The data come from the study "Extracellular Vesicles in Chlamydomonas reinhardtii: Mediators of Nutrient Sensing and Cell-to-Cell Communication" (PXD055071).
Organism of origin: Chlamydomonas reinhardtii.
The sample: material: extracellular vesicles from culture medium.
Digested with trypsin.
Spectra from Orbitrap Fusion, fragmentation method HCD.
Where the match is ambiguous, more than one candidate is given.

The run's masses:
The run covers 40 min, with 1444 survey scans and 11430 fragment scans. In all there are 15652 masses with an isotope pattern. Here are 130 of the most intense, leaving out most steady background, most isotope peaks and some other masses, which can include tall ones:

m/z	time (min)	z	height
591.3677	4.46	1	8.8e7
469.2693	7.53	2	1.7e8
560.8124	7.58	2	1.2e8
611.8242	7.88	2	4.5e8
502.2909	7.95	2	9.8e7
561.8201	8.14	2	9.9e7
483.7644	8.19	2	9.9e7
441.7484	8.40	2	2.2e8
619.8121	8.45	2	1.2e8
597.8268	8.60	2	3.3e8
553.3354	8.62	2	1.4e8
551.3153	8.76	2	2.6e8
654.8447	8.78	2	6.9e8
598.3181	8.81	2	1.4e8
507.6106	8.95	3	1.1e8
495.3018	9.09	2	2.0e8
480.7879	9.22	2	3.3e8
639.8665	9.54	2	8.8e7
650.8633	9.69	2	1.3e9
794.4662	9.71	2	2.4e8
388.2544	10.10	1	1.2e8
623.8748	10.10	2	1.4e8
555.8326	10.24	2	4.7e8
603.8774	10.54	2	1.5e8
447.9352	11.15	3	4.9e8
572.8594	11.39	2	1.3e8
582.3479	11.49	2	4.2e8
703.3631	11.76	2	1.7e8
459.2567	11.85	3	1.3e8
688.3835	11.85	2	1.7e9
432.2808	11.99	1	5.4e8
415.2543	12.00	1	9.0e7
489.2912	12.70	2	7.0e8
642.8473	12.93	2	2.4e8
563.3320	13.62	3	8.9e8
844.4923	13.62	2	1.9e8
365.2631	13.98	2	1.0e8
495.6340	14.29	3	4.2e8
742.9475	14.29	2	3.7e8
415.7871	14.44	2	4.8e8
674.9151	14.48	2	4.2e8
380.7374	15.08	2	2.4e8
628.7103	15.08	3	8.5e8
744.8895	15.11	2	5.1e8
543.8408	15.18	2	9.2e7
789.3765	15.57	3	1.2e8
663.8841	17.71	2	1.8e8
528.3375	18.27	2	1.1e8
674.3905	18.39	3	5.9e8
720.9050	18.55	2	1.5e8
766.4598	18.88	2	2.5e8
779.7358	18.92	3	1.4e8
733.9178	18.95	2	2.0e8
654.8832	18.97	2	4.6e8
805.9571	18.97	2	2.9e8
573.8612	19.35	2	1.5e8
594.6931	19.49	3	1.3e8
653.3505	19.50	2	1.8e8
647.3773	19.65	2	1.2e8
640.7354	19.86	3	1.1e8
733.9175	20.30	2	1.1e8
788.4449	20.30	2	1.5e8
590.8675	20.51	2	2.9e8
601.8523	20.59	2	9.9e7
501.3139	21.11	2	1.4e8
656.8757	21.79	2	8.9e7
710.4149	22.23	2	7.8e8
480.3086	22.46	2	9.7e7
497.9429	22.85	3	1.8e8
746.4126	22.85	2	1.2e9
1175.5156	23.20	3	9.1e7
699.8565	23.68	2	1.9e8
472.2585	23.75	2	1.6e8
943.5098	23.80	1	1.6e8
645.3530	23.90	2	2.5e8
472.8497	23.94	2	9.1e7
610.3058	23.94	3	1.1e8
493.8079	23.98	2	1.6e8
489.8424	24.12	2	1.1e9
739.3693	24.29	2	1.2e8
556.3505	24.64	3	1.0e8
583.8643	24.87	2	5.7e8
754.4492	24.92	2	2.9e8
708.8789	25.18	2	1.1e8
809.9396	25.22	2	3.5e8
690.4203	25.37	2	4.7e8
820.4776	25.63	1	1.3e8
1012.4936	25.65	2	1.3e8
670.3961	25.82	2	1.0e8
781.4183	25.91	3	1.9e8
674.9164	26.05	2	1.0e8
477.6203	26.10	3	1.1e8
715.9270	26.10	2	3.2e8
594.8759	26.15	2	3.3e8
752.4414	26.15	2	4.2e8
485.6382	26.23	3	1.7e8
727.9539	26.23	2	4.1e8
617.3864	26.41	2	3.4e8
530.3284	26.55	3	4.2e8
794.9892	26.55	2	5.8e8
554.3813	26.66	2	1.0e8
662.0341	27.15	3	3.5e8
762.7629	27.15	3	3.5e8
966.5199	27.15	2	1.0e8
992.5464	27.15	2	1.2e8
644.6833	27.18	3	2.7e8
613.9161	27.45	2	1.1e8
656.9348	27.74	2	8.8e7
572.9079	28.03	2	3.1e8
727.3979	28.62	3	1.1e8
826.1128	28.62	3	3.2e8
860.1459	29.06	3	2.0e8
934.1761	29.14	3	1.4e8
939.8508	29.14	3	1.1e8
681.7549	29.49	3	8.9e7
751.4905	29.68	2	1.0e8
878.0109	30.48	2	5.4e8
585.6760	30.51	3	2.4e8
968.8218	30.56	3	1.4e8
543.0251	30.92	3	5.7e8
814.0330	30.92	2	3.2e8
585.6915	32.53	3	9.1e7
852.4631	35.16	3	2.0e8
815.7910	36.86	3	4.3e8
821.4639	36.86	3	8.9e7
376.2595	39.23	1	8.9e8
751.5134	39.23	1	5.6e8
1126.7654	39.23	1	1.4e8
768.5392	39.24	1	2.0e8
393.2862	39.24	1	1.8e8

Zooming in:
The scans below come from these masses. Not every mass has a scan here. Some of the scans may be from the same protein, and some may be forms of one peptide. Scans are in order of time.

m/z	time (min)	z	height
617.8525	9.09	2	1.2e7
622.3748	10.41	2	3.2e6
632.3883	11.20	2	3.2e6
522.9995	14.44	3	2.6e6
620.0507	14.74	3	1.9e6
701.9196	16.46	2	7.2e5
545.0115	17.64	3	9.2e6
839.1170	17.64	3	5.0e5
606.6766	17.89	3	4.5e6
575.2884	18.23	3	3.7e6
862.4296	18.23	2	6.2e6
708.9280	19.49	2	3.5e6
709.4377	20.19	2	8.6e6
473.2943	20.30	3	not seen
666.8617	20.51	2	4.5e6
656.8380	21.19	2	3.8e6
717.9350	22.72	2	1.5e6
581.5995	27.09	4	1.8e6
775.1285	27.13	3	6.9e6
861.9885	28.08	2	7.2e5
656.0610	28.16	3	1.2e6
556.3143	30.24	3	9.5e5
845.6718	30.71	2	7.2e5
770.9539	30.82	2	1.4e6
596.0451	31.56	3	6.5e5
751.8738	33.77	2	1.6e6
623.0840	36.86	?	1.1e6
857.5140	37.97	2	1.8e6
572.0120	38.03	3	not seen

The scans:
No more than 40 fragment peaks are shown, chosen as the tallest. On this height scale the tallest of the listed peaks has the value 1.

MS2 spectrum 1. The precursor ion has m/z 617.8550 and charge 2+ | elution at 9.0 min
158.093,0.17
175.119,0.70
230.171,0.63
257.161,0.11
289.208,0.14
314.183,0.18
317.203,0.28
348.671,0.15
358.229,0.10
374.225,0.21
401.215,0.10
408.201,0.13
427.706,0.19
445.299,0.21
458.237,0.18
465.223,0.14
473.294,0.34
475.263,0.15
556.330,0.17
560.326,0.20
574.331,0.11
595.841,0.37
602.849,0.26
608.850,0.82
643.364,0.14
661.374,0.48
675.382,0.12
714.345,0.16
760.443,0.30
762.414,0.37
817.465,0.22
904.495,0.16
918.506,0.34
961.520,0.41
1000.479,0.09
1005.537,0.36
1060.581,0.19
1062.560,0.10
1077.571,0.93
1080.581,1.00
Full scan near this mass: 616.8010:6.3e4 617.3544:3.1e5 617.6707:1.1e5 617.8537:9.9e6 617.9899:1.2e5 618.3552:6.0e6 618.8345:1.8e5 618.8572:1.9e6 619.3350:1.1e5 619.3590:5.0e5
Suggested sequence: [TMT6plex]-SGVSTVGSGVR
How sure: confident
Close rivals: none found
Fragment ions: 608.850 -> prec-H2O++ | 175.119 -> y1 | 230.171 -> intact tag | 661.374 -> b5 | 961.520 -> b9 | 762.414 -> y8 | 918.506 -> y10 | 473.294 -> b3 | 760.443 -> b6 | 317.203 -> b1 | 817.465 -> b7 | 374.225 -> b2 | 445.299 -> a3 | 560.326 -> b4 | 1060.581 -> b10 | 458.237 -> y5-NH3 | 314.183 -> y3-NH3 | 158.093 -> y1-NH3 | 904.495 -> b8 | 475.263 -> y5 | 643.364 -> b5-H2O | 289.208 -> a1 | 675.382 -> y7 | 257.161 -> y2-NH3 | 574.331 -> y6 | 401.215 -> y4-NH3

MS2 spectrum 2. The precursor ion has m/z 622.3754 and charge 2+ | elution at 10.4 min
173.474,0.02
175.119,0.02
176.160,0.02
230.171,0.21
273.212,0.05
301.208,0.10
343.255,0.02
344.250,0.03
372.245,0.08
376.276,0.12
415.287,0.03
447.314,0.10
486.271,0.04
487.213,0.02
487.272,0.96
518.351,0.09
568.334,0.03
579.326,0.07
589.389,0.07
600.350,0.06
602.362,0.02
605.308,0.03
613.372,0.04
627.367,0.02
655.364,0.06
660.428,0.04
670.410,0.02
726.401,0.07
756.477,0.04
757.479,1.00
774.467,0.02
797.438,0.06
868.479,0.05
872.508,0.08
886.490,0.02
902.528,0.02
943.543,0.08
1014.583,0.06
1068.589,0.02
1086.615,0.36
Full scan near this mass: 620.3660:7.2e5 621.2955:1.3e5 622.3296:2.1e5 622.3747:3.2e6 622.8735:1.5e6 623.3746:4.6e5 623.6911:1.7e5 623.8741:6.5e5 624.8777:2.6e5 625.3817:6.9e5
Suggested sequence: [TMT6plex]-AADPAAAAK[TMT6plex]
How sure: confident
Close rivals: none found
Fragment ions: 757.479 -> y6 | 487.272 -> b3 | 230.171 -> intact tag | 376.276 -> y1 | 301.208 -> b1 | 447.314 -> y2 | 518.351 -> y3 | 372.245 -> b2 | 943.543 -> y8 | 872.508 -> y7 | 589.389 -> y4 | 726.401 -> b6 | 797.438 -> b7 | 655.364 -> b5 | 273.212 -> a1 | 868.479 -> b8 | 660.428 -> y5 | 613.372 -> prec-H2O++ | 344.250 -> a2 | 627.367 -> a5

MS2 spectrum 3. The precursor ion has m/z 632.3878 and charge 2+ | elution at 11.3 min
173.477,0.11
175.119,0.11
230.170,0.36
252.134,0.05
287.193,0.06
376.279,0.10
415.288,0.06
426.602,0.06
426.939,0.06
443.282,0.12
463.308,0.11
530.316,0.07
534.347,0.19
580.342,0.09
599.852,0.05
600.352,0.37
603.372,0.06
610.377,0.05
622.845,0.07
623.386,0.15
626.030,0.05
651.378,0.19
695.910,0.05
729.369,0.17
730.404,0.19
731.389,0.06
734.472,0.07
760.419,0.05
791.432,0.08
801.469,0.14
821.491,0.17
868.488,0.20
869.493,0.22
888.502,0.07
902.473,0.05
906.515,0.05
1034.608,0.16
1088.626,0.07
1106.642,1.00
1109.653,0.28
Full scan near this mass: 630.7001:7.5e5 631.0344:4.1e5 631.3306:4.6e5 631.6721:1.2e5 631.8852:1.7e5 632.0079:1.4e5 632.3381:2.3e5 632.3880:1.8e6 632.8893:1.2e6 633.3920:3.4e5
Suggested sequence: [TMT6plex]-GGVSTVASK[TMT6plex]
How sure: confident
Close rivals: none found
Fragment ions: 230.170 -> intact tag | 534.347 -> y3 | 821.491 -> y6 | 623.386 -> prec-H2O++ | 801.469 -> b7 | 443.282 -> b3 | 463.308 -> y2 | 376.279 -> y1 | 530.316 -> b4 | 734.472 -> y5 | 888.502 -> b8 | 287.193 -> b1 | 415.288 -> a3

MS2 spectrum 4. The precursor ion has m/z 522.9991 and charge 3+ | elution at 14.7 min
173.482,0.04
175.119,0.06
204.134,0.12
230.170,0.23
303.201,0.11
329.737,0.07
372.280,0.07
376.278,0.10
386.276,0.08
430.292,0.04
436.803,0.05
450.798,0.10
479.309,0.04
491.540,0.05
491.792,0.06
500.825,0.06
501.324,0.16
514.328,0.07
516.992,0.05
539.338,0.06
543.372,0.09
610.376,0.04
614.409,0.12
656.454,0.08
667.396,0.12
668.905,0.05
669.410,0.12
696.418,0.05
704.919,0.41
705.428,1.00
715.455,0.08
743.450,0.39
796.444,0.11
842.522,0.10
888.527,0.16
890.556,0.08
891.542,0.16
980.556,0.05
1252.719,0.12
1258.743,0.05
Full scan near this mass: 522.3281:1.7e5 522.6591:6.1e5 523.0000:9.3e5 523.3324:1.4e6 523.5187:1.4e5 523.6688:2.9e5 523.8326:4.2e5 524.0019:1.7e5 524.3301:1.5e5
Suggested sequence: [TMT6plex]-K[TMT6plex]AIEGAYK[TMT6plex]
How sure: confident
Close rivals: none found
Fragment ions: 230.170 -> intact tag | 667.396 -> y4 | 796.444 -> y5 | 450.798 -> b4++ | 376.278 -> y1 | 386.276 -> b3++ | 329.737 -> b2++ | 539.338 -> y2 | 516.992 -> prec-H2O+++ | 980.556 -> y7 | 610.376 -> y3 | 479.309 -> b5++

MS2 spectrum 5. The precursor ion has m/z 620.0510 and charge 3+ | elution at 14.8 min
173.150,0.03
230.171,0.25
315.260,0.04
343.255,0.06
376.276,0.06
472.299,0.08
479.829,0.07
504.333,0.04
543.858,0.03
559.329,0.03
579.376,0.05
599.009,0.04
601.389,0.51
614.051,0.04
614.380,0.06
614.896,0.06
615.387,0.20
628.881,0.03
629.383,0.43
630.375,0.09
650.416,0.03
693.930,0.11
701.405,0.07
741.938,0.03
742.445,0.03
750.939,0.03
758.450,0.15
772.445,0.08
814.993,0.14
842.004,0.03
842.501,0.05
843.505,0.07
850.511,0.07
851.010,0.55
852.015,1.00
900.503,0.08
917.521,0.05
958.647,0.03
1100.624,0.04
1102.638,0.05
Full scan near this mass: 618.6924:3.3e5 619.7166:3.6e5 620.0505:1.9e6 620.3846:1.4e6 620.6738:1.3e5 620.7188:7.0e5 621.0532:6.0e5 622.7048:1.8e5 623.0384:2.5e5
Suggested sequence: [TMT6plex]-LESAAAQK[TMT6plex]PGAK[TMT6plex]
How sure: confident
Close rivals: none found
Fragment ions: 601.389 -> y4 | 629.383 -> b8++ | 230.171 -> intact tag | 758.450 -> y11++ | 693.930 -> y10++ | 630.375 -> b4 | 900.503 -> b7 | 472.299 -> b2 | 772.445 -> b6 | 701.405 -> b5 | 479.829 -> y5++ | 376.276 -> y1 | 343.255 -> b1 | 614.896 -> y8++ | 614.380 -> prec-NH3+++ | 579.376 -> y7++ | 315.260 -> a1 | 614.051 -> prec-H2O+++ | 504.333 -> y3 | 559.329 -> b3 | 543.858 -> y6++ | 958.647 -> y5 | 650.416 -> y9++ | 742.445 -> b11++ 13C | 741.938 -> b11++

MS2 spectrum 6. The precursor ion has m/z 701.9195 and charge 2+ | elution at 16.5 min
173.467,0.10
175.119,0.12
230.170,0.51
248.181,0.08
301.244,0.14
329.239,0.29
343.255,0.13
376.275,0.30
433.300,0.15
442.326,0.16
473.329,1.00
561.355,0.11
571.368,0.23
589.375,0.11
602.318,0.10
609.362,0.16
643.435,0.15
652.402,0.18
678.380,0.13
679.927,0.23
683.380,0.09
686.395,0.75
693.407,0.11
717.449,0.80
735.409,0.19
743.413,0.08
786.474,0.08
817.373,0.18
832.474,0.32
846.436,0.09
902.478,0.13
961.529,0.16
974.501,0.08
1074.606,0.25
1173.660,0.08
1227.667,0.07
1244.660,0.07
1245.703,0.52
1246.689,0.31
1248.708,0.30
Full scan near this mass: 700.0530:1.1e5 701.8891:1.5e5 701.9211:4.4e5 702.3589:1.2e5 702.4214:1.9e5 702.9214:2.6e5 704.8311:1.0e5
Suggested sequence: [TMT6plex]-VLEN[Deamidated]GVQGK[TMT6plex]
How sure: confident
Close rivals: none found
Fragment ions: 717.449 -> y5 | 686.395 -> b4 | 230.170 -> intact tag | 832.474 -> y6 | 376.275 -> y1 | 329.239 -> b1 | 1074.606 -> y8 | 571.368 -> b3 | 442.326 -> b2 | 961.529 -> y7 | 433.300 -> y2 | 301.244 -> a1 | 693.407 -> prec-NH3++ | 561.355 -> y3 | 743.413 -> b5

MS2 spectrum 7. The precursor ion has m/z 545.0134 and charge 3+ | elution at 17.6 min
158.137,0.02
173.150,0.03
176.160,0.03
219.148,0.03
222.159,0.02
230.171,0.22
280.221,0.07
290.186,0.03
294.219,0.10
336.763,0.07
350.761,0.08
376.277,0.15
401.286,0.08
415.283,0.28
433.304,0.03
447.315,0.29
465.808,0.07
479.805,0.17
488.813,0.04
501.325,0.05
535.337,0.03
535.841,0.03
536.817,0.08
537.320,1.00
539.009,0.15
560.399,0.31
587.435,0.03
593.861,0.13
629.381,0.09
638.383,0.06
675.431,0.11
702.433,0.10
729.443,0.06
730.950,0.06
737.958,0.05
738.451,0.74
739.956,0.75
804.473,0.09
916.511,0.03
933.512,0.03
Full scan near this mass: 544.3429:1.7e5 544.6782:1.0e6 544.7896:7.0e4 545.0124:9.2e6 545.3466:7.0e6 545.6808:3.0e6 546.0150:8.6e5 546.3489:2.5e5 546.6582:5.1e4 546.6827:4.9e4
Suggested sequence: [TMT6plex]-K[TMT6plex]LEEDIAK[TMT6plex]
How sure: probable
Close rivals: none found
Fragment ions: 537.320 -> b5++ | 560.399 -> y3 | 447.315 -> y2 | 415.283 -> b3++ | 230.171 -> intact tag | 479.805 -> b4++ | 376.277 -> y1 | 539.009 -> prec-H2O+++ | 593.861 -> b6++ | 675.431 -> y4 | 294.219 -> b1++ | 629.381 -> b7++ | 804.473 -> y5 | 350.761 -> b2++ | 933.512 -> y6 | 587.435 -> b1

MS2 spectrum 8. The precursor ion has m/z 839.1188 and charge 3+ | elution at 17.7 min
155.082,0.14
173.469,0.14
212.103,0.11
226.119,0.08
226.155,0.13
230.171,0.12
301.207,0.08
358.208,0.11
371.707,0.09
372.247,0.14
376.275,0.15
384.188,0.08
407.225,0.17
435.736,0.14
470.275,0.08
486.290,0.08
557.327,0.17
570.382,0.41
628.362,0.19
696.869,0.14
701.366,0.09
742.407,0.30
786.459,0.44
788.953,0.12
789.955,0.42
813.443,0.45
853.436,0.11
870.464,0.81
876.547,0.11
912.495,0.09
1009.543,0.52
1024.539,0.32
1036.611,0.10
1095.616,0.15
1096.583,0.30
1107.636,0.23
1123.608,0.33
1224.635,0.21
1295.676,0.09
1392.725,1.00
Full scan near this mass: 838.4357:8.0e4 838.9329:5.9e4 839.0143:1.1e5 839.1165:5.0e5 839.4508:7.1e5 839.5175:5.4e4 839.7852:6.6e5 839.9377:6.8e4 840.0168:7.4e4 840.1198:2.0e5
Suggested sequence: [TMT6plex]-ANAAANAGPGVPAGASPSGGQLPTPR
How sure: probable
Close rivals: none found
Fragment ions: 1392.725 -> y15 | 870.464 -> b8 | 1009.543 -> y10 | 813.443 -> b7 | 1123.608 -> b11 | 1024.539 -> b10 | 742.407 -> b6 | 1096.583 -> y11 | 1224.635 -> y13 | 628.362 -> b5 | 557.327 -> b4 | 1095.616 -> a11 | 155.082 -> internal GP | 696.869 -> y15++ | 230.171 -> intact tag | 212.103 -> internal GPG | 853.436 -> b8-NH3 | 1295.676 -> y14 | 912.495 -> y9 | 301.207 -> b1 | 470.275 -> y4 | 226.119 -> internal AGP | 486.290 -> b3 | 384.188 -> internal PAGAS

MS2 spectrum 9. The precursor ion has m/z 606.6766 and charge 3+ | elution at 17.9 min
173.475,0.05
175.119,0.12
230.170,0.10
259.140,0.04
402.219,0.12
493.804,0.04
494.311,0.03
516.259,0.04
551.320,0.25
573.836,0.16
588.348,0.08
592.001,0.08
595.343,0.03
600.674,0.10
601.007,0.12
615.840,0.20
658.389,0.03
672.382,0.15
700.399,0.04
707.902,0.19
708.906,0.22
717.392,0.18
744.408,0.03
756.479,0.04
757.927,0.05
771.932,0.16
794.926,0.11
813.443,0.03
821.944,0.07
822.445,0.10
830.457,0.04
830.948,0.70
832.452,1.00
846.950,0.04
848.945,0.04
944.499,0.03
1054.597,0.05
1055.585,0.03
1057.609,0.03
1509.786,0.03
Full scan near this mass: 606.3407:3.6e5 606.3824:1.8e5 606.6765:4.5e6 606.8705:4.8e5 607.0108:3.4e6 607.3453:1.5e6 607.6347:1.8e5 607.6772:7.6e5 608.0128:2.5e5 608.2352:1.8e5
Suggested sequence: [TMT6plex]-GDNIK[TMT6plex]DELAQTR
How sure: confident
Close rivals: none found
Fragment ions: 551.320 -> b6++ | 708.906 -> y10++ | 615.840 -> b7++ | 707.902 -> b9++ | 717.392 -> y6 | 771.932 -> b10++ | 672.382 -> b8++ | 402.219 -> b2 | 175.119 -> y1 | 601.007 -> prec-NH3+++ | 230.170 -> intact tag | 600.674 -> prec-H2O+++ | 588.348 -> y5 | 493.804 -> b5++ | 516.259 -> b3 | 259.140 -> y2-NH3 | 595.343 -> y8++ | 813.443 -> b11-H2O++

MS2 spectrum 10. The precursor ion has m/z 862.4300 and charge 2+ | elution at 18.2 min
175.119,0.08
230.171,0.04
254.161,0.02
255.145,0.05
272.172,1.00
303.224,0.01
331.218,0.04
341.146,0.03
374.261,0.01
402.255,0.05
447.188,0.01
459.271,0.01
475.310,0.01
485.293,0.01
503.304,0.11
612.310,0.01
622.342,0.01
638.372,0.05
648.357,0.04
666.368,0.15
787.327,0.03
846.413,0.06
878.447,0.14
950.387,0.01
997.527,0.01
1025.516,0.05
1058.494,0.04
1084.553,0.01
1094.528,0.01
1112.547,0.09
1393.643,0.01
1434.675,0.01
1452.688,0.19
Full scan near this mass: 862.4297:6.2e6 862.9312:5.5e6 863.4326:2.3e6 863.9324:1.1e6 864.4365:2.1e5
Suggested sequence: [TMT6plex]-TATYPDFSPGADPR
How sure: confident
Close rivals: none found
Fragment ions: 272.172 -> y2 | 1452.688 -> b12 | 666.368 -> b4 | 878.447 -> b6 | 503.304 -> b3 | 1112.547 -> b8 | 175.119 -> y1 | 846.413 -> y8 | 638.372 -> a4 | 255.145 -> y2-NH3 | 1025.516 -> b7 | 402.255 -> b2 | 1058.494 -> y10 | 230.171 -> intact tag | 331.218 -> b1 | 648.357 -> b4-H2O | 341.146 -> internal PGAD | 254.161 -> y2-H2O | 1084.553 -> a8 | 485.293 -> b3-H2O | 303.224 -> a1 | 1094.528 -> b8-H2O | 997.527 -> a7 | 1434.675 -> b12-H2O | 1393.643 -> y13 | 612.310 -> y6 | 475.310 -> a3 | 447.188 -> internal PDFS | 374.261 -> a2

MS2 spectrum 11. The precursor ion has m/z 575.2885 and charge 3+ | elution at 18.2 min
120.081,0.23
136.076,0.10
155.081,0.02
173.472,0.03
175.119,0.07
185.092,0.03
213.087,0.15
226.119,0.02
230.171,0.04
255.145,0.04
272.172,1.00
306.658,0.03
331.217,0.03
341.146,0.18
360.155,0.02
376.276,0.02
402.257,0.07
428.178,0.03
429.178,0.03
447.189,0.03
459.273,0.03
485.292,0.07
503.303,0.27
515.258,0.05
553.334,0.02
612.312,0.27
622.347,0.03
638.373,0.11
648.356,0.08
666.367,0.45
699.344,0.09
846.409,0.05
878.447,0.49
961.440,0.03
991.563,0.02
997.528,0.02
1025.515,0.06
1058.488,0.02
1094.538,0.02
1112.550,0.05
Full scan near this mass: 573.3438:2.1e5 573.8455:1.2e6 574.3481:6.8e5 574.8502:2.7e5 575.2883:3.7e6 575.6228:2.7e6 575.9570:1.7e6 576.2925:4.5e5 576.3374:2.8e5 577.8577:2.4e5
The same neutral mass as scan 10, in a different charge state and at about the same time. Recurring here: scan 10's b6, b7, b8, y1, y2, y6, y8 and y10.
Suggested sequence: [TMT6plex]-TATYPDFSPGADPR
How sure: confident
Close rivals: none found
Fragment ions: 272.172 -> y2 | 878.447 -> b6 | 666.367 -> b4 | 503.303 -> b3 | 612.312 -> y6 | 120.081 -> Imm-F | 341.146 -> internal PGAD | 213.087 -> internal PD | 638.373 -> a4 | 136.076 -> Imm-Y | 699.344 -> y7 | 648.356 -> b4-H2O | 175.119 -> y1 | 485.292 -> b3-H2O | 402.257 -> b2 | 1025.515 -> b7 | 515.258 -> y5 | 846.409 -> y8 | 1112.550 -> b8 | 230.171 -> intact tag | 255.145 -> y2-NH3 | 185.092 -> internal SP | 961.440 -> y9 | 306.658 -> y6++ | 447.189 -> internal PDFS | 331.217 -> b1 | 360.155 -> internal PDF | 1094.538 -> b8-H2O | 155.081 -> internal PG | 226.119 -> internal PGA | 1058.488 -> y10

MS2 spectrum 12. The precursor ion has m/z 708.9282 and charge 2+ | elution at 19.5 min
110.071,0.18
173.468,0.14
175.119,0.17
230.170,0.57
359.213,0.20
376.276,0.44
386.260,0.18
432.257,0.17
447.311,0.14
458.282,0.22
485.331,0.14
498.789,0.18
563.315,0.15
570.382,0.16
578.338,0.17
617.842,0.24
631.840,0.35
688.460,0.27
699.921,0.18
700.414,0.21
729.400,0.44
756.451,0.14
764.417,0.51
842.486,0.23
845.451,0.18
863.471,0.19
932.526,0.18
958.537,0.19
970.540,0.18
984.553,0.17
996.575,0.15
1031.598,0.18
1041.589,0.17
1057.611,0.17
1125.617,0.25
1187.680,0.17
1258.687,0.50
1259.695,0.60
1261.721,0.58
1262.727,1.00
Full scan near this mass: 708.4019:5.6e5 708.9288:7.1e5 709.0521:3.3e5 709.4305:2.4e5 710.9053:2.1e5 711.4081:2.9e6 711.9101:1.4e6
Suggested sequence: [TMT6plex]-GVVEDLQAK[TMT6plex]
How sure: confident
Close rivals: none found
Fragment ions: 230.170 -> intact tag | 729.400 -> b5 | 376.276 -> y1 | 688.460 -> y4 | 842.486 -> b6 | 700.414 -> prec-NH3++ | 932.526 -> y6 | 386.260 -> b2 | 1031.598 -> y7 | 699.921 -> prec-H2O++ | 970.540 -> b7 | 1041.589 -> b8 | 447.311 -> y2 | 485.331 -> b3

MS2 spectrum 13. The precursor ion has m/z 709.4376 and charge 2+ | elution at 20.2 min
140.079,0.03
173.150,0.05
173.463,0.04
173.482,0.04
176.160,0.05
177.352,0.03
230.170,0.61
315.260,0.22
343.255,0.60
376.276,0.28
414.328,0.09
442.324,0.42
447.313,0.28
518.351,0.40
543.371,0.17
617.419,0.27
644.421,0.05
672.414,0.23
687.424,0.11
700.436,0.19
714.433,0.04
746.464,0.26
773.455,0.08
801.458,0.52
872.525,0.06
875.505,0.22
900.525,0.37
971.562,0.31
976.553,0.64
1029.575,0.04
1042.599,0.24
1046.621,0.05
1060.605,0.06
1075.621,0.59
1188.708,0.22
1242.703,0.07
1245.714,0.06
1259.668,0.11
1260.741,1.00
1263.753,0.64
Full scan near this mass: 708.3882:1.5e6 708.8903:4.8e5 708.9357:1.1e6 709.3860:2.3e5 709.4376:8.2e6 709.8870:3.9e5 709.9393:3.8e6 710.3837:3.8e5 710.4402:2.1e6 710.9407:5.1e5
Suggested sequence: [TMT6plex]-LVTEEVAAK[TMT6plex]
How sure: confident
Close rivals: none found
Fragment ions: 976.553 -> y7 | 230.170 -> intact tag | 343.255 -> b1 | 1075.621 -> y8 | 801.458 -> b5 | 442.324 -> b2 | 518.351 -> y3 | 900.525 -> b6 | 971.562 -> b7 | 376.276 -> y1 | 447.313 -> y2 | 617.419 -> y4 | 746.464 -> y5 | 1042.599 -> b8 | 672.414 -> b4 | 315.260 -> a1 | 875.505 -> y6 | 700.436 -> prec-H2O++ | 543.371 -> b3 | 414.328 -> a2 | 872.525 -> a6 | 644.421 -> a4

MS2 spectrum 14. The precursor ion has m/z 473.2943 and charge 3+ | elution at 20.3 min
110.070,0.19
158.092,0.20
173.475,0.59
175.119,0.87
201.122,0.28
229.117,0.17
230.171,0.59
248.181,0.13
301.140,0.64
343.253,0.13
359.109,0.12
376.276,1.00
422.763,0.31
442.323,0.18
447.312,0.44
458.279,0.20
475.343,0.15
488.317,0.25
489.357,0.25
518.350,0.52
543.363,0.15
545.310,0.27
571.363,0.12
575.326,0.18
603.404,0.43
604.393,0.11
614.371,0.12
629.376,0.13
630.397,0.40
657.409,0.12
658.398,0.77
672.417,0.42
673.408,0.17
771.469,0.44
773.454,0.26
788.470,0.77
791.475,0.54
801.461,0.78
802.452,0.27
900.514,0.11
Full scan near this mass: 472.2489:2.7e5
Same neutral mass as scan 13, at another charge and at about the same time. Shared peaks include scan 13's b2, b3, b4, b5, b6, y1, y2 and y3.
Suggested sequence: [TMT6plex]-LVTEEVAAK[TMT6plex]
How sure: confident
Close rivals: none found
Fragment ions: 376.276 -> y1 | 801.461 -> b5 | 230.171 -> intact tag | 518.350 -> y3 | 447.312 -> y2 | 672.417 -> b4 | 442.323 -> b2 | 543.363 -> b3 | 343.253 -> b1 | 900.514 -> b6

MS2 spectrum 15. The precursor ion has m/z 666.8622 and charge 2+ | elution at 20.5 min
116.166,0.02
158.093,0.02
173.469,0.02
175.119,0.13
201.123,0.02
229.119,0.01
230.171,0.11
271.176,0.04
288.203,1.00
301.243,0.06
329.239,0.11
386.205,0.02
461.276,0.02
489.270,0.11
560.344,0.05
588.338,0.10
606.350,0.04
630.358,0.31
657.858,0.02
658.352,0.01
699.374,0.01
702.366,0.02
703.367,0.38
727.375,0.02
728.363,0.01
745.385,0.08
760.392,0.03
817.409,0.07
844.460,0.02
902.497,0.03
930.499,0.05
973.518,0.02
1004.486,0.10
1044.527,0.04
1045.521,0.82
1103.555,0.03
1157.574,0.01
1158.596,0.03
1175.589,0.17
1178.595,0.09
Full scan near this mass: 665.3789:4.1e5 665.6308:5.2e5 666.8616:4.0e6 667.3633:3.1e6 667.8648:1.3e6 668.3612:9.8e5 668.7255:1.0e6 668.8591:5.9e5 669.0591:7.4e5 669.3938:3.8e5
Suggested sequence: [TMT6plex]-VC[Carbamidomethyl]VN[Deamidated]GGIDIR
How sure: confident
Close rivals: none found
Fragment ions: 288.203 -> y2 | 1045.521 -> b8 | 703.367 -> b4 | 630.358 -> y6 | 175.119 -> y1 | 230.171 -> intact tag | 489.270 -> b2 | 329.239 -> b1 | 1004.486 -> y9 | 588.338 -> b3 | 745.385 -> y7 | 817.409 -> b6 | 301.243 -> a1 | 560.344 -> a3 | 930.499 -> b7 | 271.176 -> y2-NH3 | 1158.596 -> b9 | 760.392 -> b5 | 902.497 -> a7 | 844.460 -> y8 | 657.858 -> prec-H2O++ | 158.093 -> y1-NH3 | 201.123 -> internal ID-CO | 727.375 -> y7-H2O | 461.276 -> a2 | 386.205 -> y3-NH3 | 728.363 -> y7-NH3 | 658.352 -> prec-NH3++ | 229.119 -> internal ID

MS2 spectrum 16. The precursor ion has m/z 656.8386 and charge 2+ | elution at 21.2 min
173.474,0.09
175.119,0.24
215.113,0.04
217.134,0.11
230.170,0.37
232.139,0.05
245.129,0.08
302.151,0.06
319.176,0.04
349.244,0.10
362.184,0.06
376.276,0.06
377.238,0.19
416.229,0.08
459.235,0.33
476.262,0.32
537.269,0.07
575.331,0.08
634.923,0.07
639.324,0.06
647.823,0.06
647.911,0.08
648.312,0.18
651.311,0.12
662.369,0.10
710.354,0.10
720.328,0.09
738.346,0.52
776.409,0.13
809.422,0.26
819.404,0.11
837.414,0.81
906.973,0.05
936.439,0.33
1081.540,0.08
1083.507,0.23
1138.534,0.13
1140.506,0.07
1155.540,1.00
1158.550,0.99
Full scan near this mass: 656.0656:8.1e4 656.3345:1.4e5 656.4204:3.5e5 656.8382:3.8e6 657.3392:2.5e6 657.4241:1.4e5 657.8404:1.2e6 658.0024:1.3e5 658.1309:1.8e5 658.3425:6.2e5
Suggested sequence: [TMT6plex]-FC[Carbamidomethyl]NSVPFGR
How sure: confident
Close rivals: none found
Fragment ions: 837.414 -> b5 | 738.346 -> b4 | 230.170 -> intact tag | 936.439 -> y8 | 459.235 -> y4-NH3 | 476.262 -> y4 | 809.422 -> a5 | 175.119 -> y1 | 377.238 -> b1 | 776.409 -> y7 | 651.311 -> b3 | 217.134 -> internal PF-CO | 819.404 -> b5-H2O | 662.369 -> y6 | 349.244 -> a1 | 710.354 -> a4 | 720.328 -> b4-H2O | 575.331 -> y5 | 245.129 -> internal PF | 1081.540 -> b7 | 537.269 -> b2 | 647.823 -> prec-H2O++ | 362.184 -> y3-NH3 | 302.151 -> internal PFG | 232.139 -> y2 | 215.113 -> y2-NH3

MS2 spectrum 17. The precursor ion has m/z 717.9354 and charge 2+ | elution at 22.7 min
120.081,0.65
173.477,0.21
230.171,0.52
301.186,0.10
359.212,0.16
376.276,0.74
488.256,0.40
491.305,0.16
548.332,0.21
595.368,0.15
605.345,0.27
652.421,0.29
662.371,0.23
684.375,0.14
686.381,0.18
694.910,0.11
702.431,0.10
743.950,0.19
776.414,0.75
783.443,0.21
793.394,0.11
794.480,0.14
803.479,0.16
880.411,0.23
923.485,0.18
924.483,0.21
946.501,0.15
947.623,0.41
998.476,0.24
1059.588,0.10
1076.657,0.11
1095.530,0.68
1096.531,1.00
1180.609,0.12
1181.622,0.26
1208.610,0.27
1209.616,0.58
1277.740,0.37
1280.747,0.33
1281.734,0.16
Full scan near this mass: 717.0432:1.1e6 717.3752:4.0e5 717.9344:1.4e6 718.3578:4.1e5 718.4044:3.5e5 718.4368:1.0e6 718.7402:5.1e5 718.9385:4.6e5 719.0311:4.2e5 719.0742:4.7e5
Suggested sequence: [TMT6plex]-EEPVVYIK[TMT6plex]
How sure: confident
Close rivals: none found
Fragment ions: 376.276 -> y1 | 230.171 -> intact tag | 947.623 -> y6 | 488.256 -> b2 | 652.421 -> y3 | 783.443 -> b5 | 359.212 -> b1 | 946.501 -> b6 | 684.375 -> b4 | 1076.657 -> y7 | 1059.588 -> b7

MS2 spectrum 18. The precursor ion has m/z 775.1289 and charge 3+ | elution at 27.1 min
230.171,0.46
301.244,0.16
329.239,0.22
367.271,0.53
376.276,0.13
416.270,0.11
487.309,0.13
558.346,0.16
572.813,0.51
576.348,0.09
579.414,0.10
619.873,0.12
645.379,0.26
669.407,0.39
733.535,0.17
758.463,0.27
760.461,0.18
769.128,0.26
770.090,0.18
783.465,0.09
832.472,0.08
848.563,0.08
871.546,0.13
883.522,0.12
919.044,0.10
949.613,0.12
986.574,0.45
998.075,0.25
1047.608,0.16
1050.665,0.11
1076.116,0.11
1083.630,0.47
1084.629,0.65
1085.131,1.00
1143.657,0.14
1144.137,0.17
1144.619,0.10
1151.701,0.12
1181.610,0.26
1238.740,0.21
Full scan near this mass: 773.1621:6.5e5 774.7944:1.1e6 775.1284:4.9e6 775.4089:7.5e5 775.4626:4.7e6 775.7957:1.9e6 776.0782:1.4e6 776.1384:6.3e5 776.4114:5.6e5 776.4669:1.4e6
Suggested sequence: [TMT6plex]-VSAASLLDVSTTTDK[TMT6plex]K[TMT6plex]
How sure: confident
Close rivals: none found
Fragment ions: 367.271 -> y2++ | 230.171 -> intact tag | 986.574 -> b8 | 669.407 -> y8++ | 758.463 -> b6 | 769.128 -> prec-H2O+++ | 645.379 -> b5 | 998.075 -> y15++ | 329.239 -> b1 | 1238.740 -> y7 | 733.535 -> y2 | 301.244 -> a1 | 558.346 -> b4 | 487.309 -> b3 | 871.546 -> b7 | 376.276 -> y1 | 619.873 -> y7++ | 1151.701 -> y6 | 949.613 -> y4 | 883.522 -> y12++ | 1050.665 -> y5 | 416.270 -> b2 | 919.044 -> y13++ | 783.465 -> y10++ | 848.563 -> y3

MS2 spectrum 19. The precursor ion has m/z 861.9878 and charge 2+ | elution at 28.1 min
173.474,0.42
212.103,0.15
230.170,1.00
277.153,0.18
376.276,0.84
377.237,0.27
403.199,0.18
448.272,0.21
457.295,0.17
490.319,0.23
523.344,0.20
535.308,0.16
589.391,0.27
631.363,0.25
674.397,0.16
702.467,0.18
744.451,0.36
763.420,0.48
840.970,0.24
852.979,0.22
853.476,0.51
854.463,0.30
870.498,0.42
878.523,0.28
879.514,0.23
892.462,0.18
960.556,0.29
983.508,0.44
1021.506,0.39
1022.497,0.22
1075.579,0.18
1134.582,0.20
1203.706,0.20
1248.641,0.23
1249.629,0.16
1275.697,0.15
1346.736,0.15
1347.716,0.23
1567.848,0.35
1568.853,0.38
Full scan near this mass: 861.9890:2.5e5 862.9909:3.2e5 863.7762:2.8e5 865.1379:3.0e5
Suggested sequence: [TMT6plex]-FASLDEEINVK[TMT6plex]
How sure: confident
Close rivals: none found
Fragment ions: 230.170 -> intact tag | 376.276 -> y1 | 853.476 -> prec-NH3++ | 763.420 -> b5 | 1021.506 -> b7 | 960.556 -> y6 | 377.237 -> b1 | 589.391 -> y3 | 1347.716 -> b10 | 1248.641 -> b9 | 852.979 -> prec-H2O++ | 448.272 -> b2 | 1134.582 -> b8 | 892.462 -> b6 | 1075.579 -> y7 | 702.467 -> y4 | 535.308 -> b3 | 1275.697 -> y9 | 1346.736 -> y10

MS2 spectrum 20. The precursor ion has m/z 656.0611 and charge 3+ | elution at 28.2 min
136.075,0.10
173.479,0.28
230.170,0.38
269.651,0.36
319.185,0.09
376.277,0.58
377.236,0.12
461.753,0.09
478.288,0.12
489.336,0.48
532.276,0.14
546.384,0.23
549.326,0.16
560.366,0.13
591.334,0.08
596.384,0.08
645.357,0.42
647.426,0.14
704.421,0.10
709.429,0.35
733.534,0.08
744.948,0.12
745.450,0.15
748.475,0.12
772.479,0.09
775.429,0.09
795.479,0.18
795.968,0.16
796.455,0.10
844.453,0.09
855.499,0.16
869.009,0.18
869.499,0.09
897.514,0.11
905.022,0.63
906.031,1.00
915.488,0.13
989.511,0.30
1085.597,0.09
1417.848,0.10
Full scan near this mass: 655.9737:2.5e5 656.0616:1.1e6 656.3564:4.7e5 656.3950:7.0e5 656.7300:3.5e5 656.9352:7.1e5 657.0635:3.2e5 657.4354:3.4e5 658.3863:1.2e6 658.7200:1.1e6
Suggested sequence: [TMT6plex]-FTAPEVDMLK[TMT6plex]K[TMT6plex]
How sure: confident
Close rivals: none found
Fragment ions: 376.277 -> y1 | 489.336 -> y4++ | 230.170 -> intact tag | 709.429 -> y8++ | 989.511 -> b7 | 795.479 -> y10++ | 549.326 -> b3 | 745.450 -> y9++ 13C | 478.288 -> b2 | 744.948 -> y9++ | 377.236 -> b1 | 1417.848 -> y8 | 775.429 -> b5 | 596.384 -> y6++ | 733.534 -> y2

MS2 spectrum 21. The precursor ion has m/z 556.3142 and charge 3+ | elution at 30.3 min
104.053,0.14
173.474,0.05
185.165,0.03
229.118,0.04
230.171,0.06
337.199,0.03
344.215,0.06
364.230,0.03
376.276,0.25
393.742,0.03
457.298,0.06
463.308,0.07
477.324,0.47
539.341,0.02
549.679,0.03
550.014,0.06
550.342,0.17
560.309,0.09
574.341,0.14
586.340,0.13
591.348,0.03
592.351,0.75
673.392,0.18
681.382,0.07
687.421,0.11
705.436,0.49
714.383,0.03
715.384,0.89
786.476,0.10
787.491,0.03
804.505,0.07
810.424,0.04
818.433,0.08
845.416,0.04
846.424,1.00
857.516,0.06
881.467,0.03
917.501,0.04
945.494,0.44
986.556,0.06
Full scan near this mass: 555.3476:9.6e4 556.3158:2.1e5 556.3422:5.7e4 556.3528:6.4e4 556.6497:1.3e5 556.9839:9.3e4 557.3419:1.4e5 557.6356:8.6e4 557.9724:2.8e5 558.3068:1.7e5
Suggested sequence: [TMT6plex]-GC[Carbamidomethyl]LLLAEMSSK[TMT6plex]
How sure: confident
Close rivals: none found
Fragment ions: 376.276 -> y1 | 673.392 -> b4 | 550.342 -> y3 | 104.053 -> Imm-M | 786.476 -> b5 | 560.309 -> b3 | 463.308 -> y2 | 681.382 -> y4 | 230.171 -> intact tag | 986.556 -> b7 | 857.516 -> b6 | 810.424 -> y5 | 881.467 -> y6

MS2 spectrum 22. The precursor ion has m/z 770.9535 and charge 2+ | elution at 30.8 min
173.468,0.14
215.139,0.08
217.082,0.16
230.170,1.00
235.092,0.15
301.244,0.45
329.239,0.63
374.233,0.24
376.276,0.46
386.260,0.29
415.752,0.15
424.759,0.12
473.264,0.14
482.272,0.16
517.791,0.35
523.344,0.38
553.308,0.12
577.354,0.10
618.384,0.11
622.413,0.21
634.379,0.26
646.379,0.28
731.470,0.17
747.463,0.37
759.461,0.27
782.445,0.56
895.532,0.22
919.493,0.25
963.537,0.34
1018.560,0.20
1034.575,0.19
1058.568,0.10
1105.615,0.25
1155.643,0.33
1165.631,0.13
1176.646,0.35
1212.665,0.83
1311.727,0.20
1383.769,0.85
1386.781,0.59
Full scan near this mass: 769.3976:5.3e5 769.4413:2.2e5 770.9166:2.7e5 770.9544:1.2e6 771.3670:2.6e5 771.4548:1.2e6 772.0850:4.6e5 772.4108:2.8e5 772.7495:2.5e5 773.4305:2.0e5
Suggested sequence: [TMT6plex]-VGPYIC[Carbamidomethyl]VFK[TMT6plex]
How sure: confident
Close rivals: none found
Fragment ions: 230.170 -> intact tag | 1212.665 -> y8 | 329.239 -> b1 | 782.445 -> y4 | 376.276 -> y1 | 301.244 -> a1 | 523.344 -> y2 | 1155.643 -> y7 | 386.260 -> b2 | 646.379 -> b4 | 759.461 -> b5 | 919.493 -> b6 | 895.532 -> y5 | 622.413 -> y3 | 1018.560 -> b7 | 731.470 -> a5 | 1165.631 -> b8 | 618.384 -> a4

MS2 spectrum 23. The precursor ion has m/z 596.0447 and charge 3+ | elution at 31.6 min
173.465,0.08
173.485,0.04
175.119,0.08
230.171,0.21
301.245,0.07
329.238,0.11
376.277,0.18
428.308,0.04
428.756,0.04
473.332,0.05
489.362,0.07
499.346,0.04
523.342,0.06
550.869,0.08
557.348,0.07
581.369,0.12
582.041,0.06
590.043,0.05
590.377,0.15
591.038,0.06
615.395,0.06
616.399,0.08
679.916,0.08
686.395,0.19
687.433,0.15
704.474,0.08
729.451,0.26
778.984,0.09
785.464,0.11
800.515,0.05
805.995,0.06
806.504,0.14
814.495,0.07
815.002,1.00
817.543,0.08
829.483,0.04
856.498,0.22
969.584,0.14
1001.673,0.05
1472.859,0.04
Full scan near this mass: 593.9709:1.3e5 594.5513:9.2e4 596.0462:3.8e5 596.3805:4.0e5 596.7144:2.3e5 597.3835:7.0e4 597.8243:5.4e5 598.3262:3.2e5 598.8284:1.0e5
Suggested sequence: [TMT6plex]-VVEEVALIATK[TMT6plex]R
How sure: confident
Close rivals: none found
Fragment ions: 729.451 -> y11++ | 856.498 -> b6 | 230.171 -> intact tag | 686.395 -> b4 | 590.377 -> prec-NH3+++ | 687.433 -> y4-NH3 | 969.584 -> b7 | 806.504 -> b11++ | 329.238 -> b1 | 785.464 -> b5 | 175.119 -> y1 | 817.543 -> y5 | 550.869 -> y8++ | 616.399 -> y3-NH3 | 679.916 -> y10++ | 557.348 -> b3 | 301.245 -> a1 | 615.395 -> y9++ | 590.043 -> prec-H2O+++ | 1001.673 -> y7 | 800.515 -> y5-NH3 | 428.308 -> b2

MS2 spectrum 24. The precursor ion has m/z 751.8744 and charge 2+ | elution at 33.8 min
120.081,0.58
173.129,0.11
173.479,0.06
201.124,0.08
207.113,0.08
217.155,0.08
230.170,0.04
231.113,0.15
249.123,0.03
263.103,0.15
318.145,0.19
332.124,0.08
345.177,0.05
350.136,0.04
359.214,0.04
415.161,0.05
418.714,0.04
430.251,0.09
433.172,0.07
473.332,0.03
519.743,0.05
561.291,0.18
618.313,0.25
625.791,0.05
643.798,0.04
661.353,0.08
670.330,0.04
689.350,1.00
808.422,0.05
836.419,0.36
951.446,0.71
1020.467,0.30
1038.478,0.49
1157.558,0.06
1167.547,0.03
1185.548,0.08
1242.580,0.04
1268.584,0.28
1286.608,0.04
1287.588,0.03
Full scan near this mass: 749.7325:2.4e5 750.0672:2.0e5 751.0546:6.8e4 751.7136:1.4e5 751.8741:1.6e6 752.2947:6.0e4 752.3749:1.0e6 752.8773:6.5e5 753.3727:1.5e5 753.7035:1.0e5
Suggested sequence: [TMT6plex]-EAMGAFDSFTVV
How sure: confident
Close rivals: none found
Fragment ions: 689.350 -> b5 | 951.446 -> b7 | 120.081 -> Imm-F | 1038.478 -> b8 | 836.419 -> b6 | 1020.467 -> b8-H2O | 1268.584 -> b10-H2O | 618.313 -> b4 | 561.291 -> b3 | 231.113 -> internal FT-H2O | 263.103 -> internal FD | 173.129 -> internal TV-CO | 430.251 -> b2 | 332.124 -> internal FDS-H2O | 1185.548 -> b9 | 217.155 -> y2 | 201.124 -> internal TV | 661.353 -> a5 | 1157.558 -> a9 | 808.422 -> a6 | 359.214 -> b1 | 230.170 -> intact tag | 350.136 -> internal FDS | 1167.547 -> b9-H2O | 249.123 -> internal FT

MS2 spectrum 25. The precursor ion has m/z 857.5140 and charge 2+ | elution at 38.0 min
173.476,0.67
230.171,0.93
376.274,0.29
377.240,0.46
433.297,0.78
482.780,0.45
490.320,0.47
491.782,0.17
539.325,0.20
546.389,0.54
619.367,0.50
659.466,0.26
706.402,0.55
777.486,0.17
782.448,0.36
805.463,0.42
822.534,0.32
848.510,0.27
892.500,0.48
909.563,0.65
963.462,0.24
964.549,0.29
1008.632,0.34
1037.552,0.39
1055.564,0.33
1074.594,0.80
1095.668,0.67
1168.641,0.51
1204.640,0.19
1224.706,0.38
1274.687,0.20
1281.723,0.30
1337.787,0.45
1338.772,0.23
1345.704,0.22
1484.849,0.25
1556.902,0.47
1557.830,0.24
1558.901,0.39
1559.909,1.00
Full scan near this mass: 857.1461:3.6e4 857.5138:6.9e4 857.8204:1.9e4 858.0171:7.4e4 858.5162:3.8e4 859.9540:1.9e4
Suggested sequence: [TMT6plex]-FLESVSYLLGK[TMT6plex]
How sure: confident
Close rivals: none found
Fragment ions: 230.171 -> intact tag | 433.297 -> y2 | 1095.668 -> y8 | 909.563 -> y6 | 706.402 -> b4 | 546.389 -> y3 | 1168.641 -> b8 | 619.367 -> b3 | 892.500 -> b6 | 490.320 -> b2 | 377.240 -> b1 | 1337.787 -> y10 | 805.463 -> b5 | 1037.552 -> b7-H2O | 1224.706 -> y9 | 1008.632 -> y7 | 1055.564 -> b7 | 822.534 -> y5 | 1281.723 -> b9 | 376.274 -> y1 | 848.510 -> prec-H2O++ | 659.466 -> y4 | 1338.772 -> b10 | 539.325 -> y8-H2O++

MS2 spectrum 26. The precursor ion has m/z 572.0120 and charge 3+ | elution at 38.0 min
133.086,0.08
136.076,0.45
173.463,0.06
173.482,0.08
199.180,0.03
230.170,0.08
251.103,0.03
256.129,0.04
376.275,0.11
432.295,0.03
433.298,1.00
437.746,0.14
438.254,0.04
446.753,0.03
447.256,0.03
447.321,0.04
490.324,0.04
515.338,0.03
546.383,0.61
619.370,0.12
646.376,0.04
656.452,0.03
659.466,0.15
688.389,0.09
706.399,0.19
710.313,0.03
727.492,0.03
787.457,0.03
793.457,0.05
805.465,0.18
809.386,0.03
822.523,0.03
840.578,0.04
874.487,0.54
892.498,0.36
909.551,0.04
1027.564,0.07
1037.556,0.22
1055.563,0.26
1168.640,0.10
The same neutral mass as scan 25, at another charge and at about the same time. Recurring here: that scan's b7, b8, y1, y2, y3, y4, y5 and y6.
Suggested sequence: [TMT6plex]-FLESVSYLLGK[TMT6plex]
How sure: confident
Close rivals: none found
Fragment ions: 433.298 -> y2 | 546.383 -> y3 | 874.487 -> b6-H2O | 136.076 -> Imm-Y | 892.498 -> b6 | 1055.563 -> b7 | 1037.556 -> b7-H2O | 706.399 -> b4 | 805.465 -> b5 | 659.466 -> y4 | 619.370 -> b3 | 376.275 -> y1 | 1168.640 -> b8 | 688.389 -> b4-H2O | 230.170 -> intact tag | 1027.564 -> a7 | 490.324 -> b2 | 909.551 -> y6 | 787.457 -> b5-H2O | 251.103 -> internal SY | 822.523 -> y5

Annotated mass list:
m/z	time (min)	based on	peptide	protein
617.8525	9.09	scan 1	[TMT6plex]-SGVSTVGSGVR	ABC transporter domain-containing protein (A0A2K3DT81)
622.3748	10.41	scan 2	[TMT6plex]-AADPAAAAK[TMT6plex]	Uridine 5'-monophosphate synthase (A0A2K3E7W9)
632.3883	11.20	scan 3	[TMT6plex]-GGVSTVASK[TMT6plex]	ABC transporter domain-containing protein (A0A2K3DT81)
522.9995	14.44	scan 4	[TMT6plex]-K[TMT6plex]AIEGAYK[TMT6plex]	Uridine 5'-monophosphate synthase (A0A2K3E7W9)
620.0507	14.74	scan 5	[TMT6plex]-LESAAAQK[TMT6plex]PGAK[TMT6plex]	FLA10
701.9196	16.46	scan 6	[TMT6plex]-VLEN[Deamidated]GVQGK[TMT6plex]	Paladin (A0A2K3E8A8)
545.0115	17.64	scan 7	[TMT6plex]-K[TMT6plex]LEEDIAK[TMT6plex]	EGF-like domain-containing protein (A0A2K3CWF9)
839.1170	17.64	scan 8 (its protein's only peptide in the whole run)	[TMT6plex]-ANAAANAGPGVPAGASPSGGQLPTPR	SM/Sec1-family protein (A0A2K3DK28) (rests on one peptide)
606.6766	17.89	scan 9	[TMT6plex]-GDNIK[TMT6plex]DELAQTR	ABC transporter domain-containing protein (A0A2K3DT81)
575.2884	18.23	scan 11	[TMT6plex]-TATYPDFSPGADPR	EGF-like domain-containing protein (A0A2K3CWF9)
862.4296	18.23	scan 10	[TMT6plex]-TATYPDFSPGADPR	EGF-like domain-containing protein (A0A2K3CWF9)
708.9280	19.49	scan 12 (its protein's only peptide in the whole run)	[TMT6plex]-GVVEDLQAK[TMT6plex]	psaN (rests on one peptide)
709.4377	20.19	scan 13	[TMT6plex]-LVTEEVAAK[TMT6plex]	Uridine 5'-monophosphate synthase (A0A2K3E7W9)
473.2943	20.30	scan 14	[TMT6plex]-LVTEEVAAK[TMT6plex]	Uridine 5'-monophosphate synthase (A0A2K3E7W9)
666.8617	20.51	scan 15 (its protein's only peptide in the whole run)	[TMT6plex]-VC[Carbamidomethyl]VN[Deamidated]GGIDIR	GH16 domain-containing protein (A0A2K3E3A1) (rests on one peptide)
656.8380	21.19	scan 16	[TMT6plex]-FC[Carbamidomethyl]NSVPFGR	ABC transporter domain-containing protein (A0A2K3DT81)
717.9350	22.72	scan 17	[TMT6plex]-EEPVVYIK[TMT6plex]	Paladin (A0A2K3E8A8)
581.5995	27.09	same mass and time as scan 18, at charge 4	[TMT6plex]-VSAASLLDVSTTTDK[TMT6plex]K[TMT6plex]	PSBP
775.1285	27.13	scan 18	[TMT6plex]-VSAASLLDVSTTTDK[TMT6plex]K[TMT6plex]	PSBP
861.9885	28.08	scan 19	[TMT6plex]-FASLDEEINVK[TMT6plex]	FLA10
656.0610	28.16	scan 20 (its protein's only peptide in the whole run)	[TMT6plex]-FTAPEVDMLK[TMT6plex]K[TMT6plex]	Intraflagellar transport protein component IFT52 (Q944U2) (rests on one peptide)
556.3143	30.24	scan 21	[TMT6plex]-GC[Carbamidomethyl]LLLAEMSSK[TMT6plex]	Uridine 5'-monophosphate synthase (A0A2K3E7W9)
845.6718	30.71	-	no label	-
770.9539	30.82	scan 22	[TMT6plex]-VGPYIC[Carbamidomethyl]VFK[TMT6plex]	Uridine 5'-monophosphate synthase (A0A2K3E7W9)
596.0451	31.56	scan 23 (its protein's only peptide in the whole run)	[TMT6plex]-VVEEVALIATK[TMT6plex]R	Uncharacterized protein (A8JGK1) (rests on one peptide)
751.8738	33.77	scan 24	[TMT6plex]-EAMGAFDSFTVV	PSBP
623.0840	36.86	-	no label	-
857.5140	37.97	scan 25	[TMT6plex]-FLESVSYLLGK[TMT6plex]	PSBP
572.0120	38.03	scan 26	[TMT6plex]-FLESVSYLLGK[TMT6plex]	PSBP

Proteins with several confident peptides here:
- Scans 1, 3, 9 and 16: 4 peptides of ABC transporter domain-containing protein (CHLRE_05g241350v5, A0A2K3DT81). These scans cover residues 51-59, 1028-1039, 1416-1424 and 1449-1459 of its 1571 residues.
- Scans 2, 4, 13, 14, 21 and 22: 5 peptides of Uridine 5'-monophosphate synthase (CHLRE_01g048950v5, A0A2K3E7W9). These scans cover residues 135-142, 216-224, 304-312, 395-405 and 492-500 of its 514 residues.
- Scans 5 and 19: 2 peptides of Kinesin-like protein FLA10 (FLA10, P46869). These scans cover residues 231-242 and 565-575 of its 786 residues.
- Scans 6 and 17: 2 peptides of Paladin (CHLRE_01g054800v5, A0A2K3E8A8). These scans cover residues 320-328 and 511-518 of its 1272 residues.
- Scans 7, 10 and 11: 2 peptides of EGF-like domain-containing protein (CHLRE_15g635950v5, A0A2K3CWF9). These scans cover residues 162-175 and 674-681 of its 762 residues.
- Scans 18, 24, 25 and 26: 3 peptides of Oxygen-evolving enhancer protein 2, chloroplastic (PSBP, P11471). These scans cover residues 137-147, 165-180 and 234-245 of its 245 residues.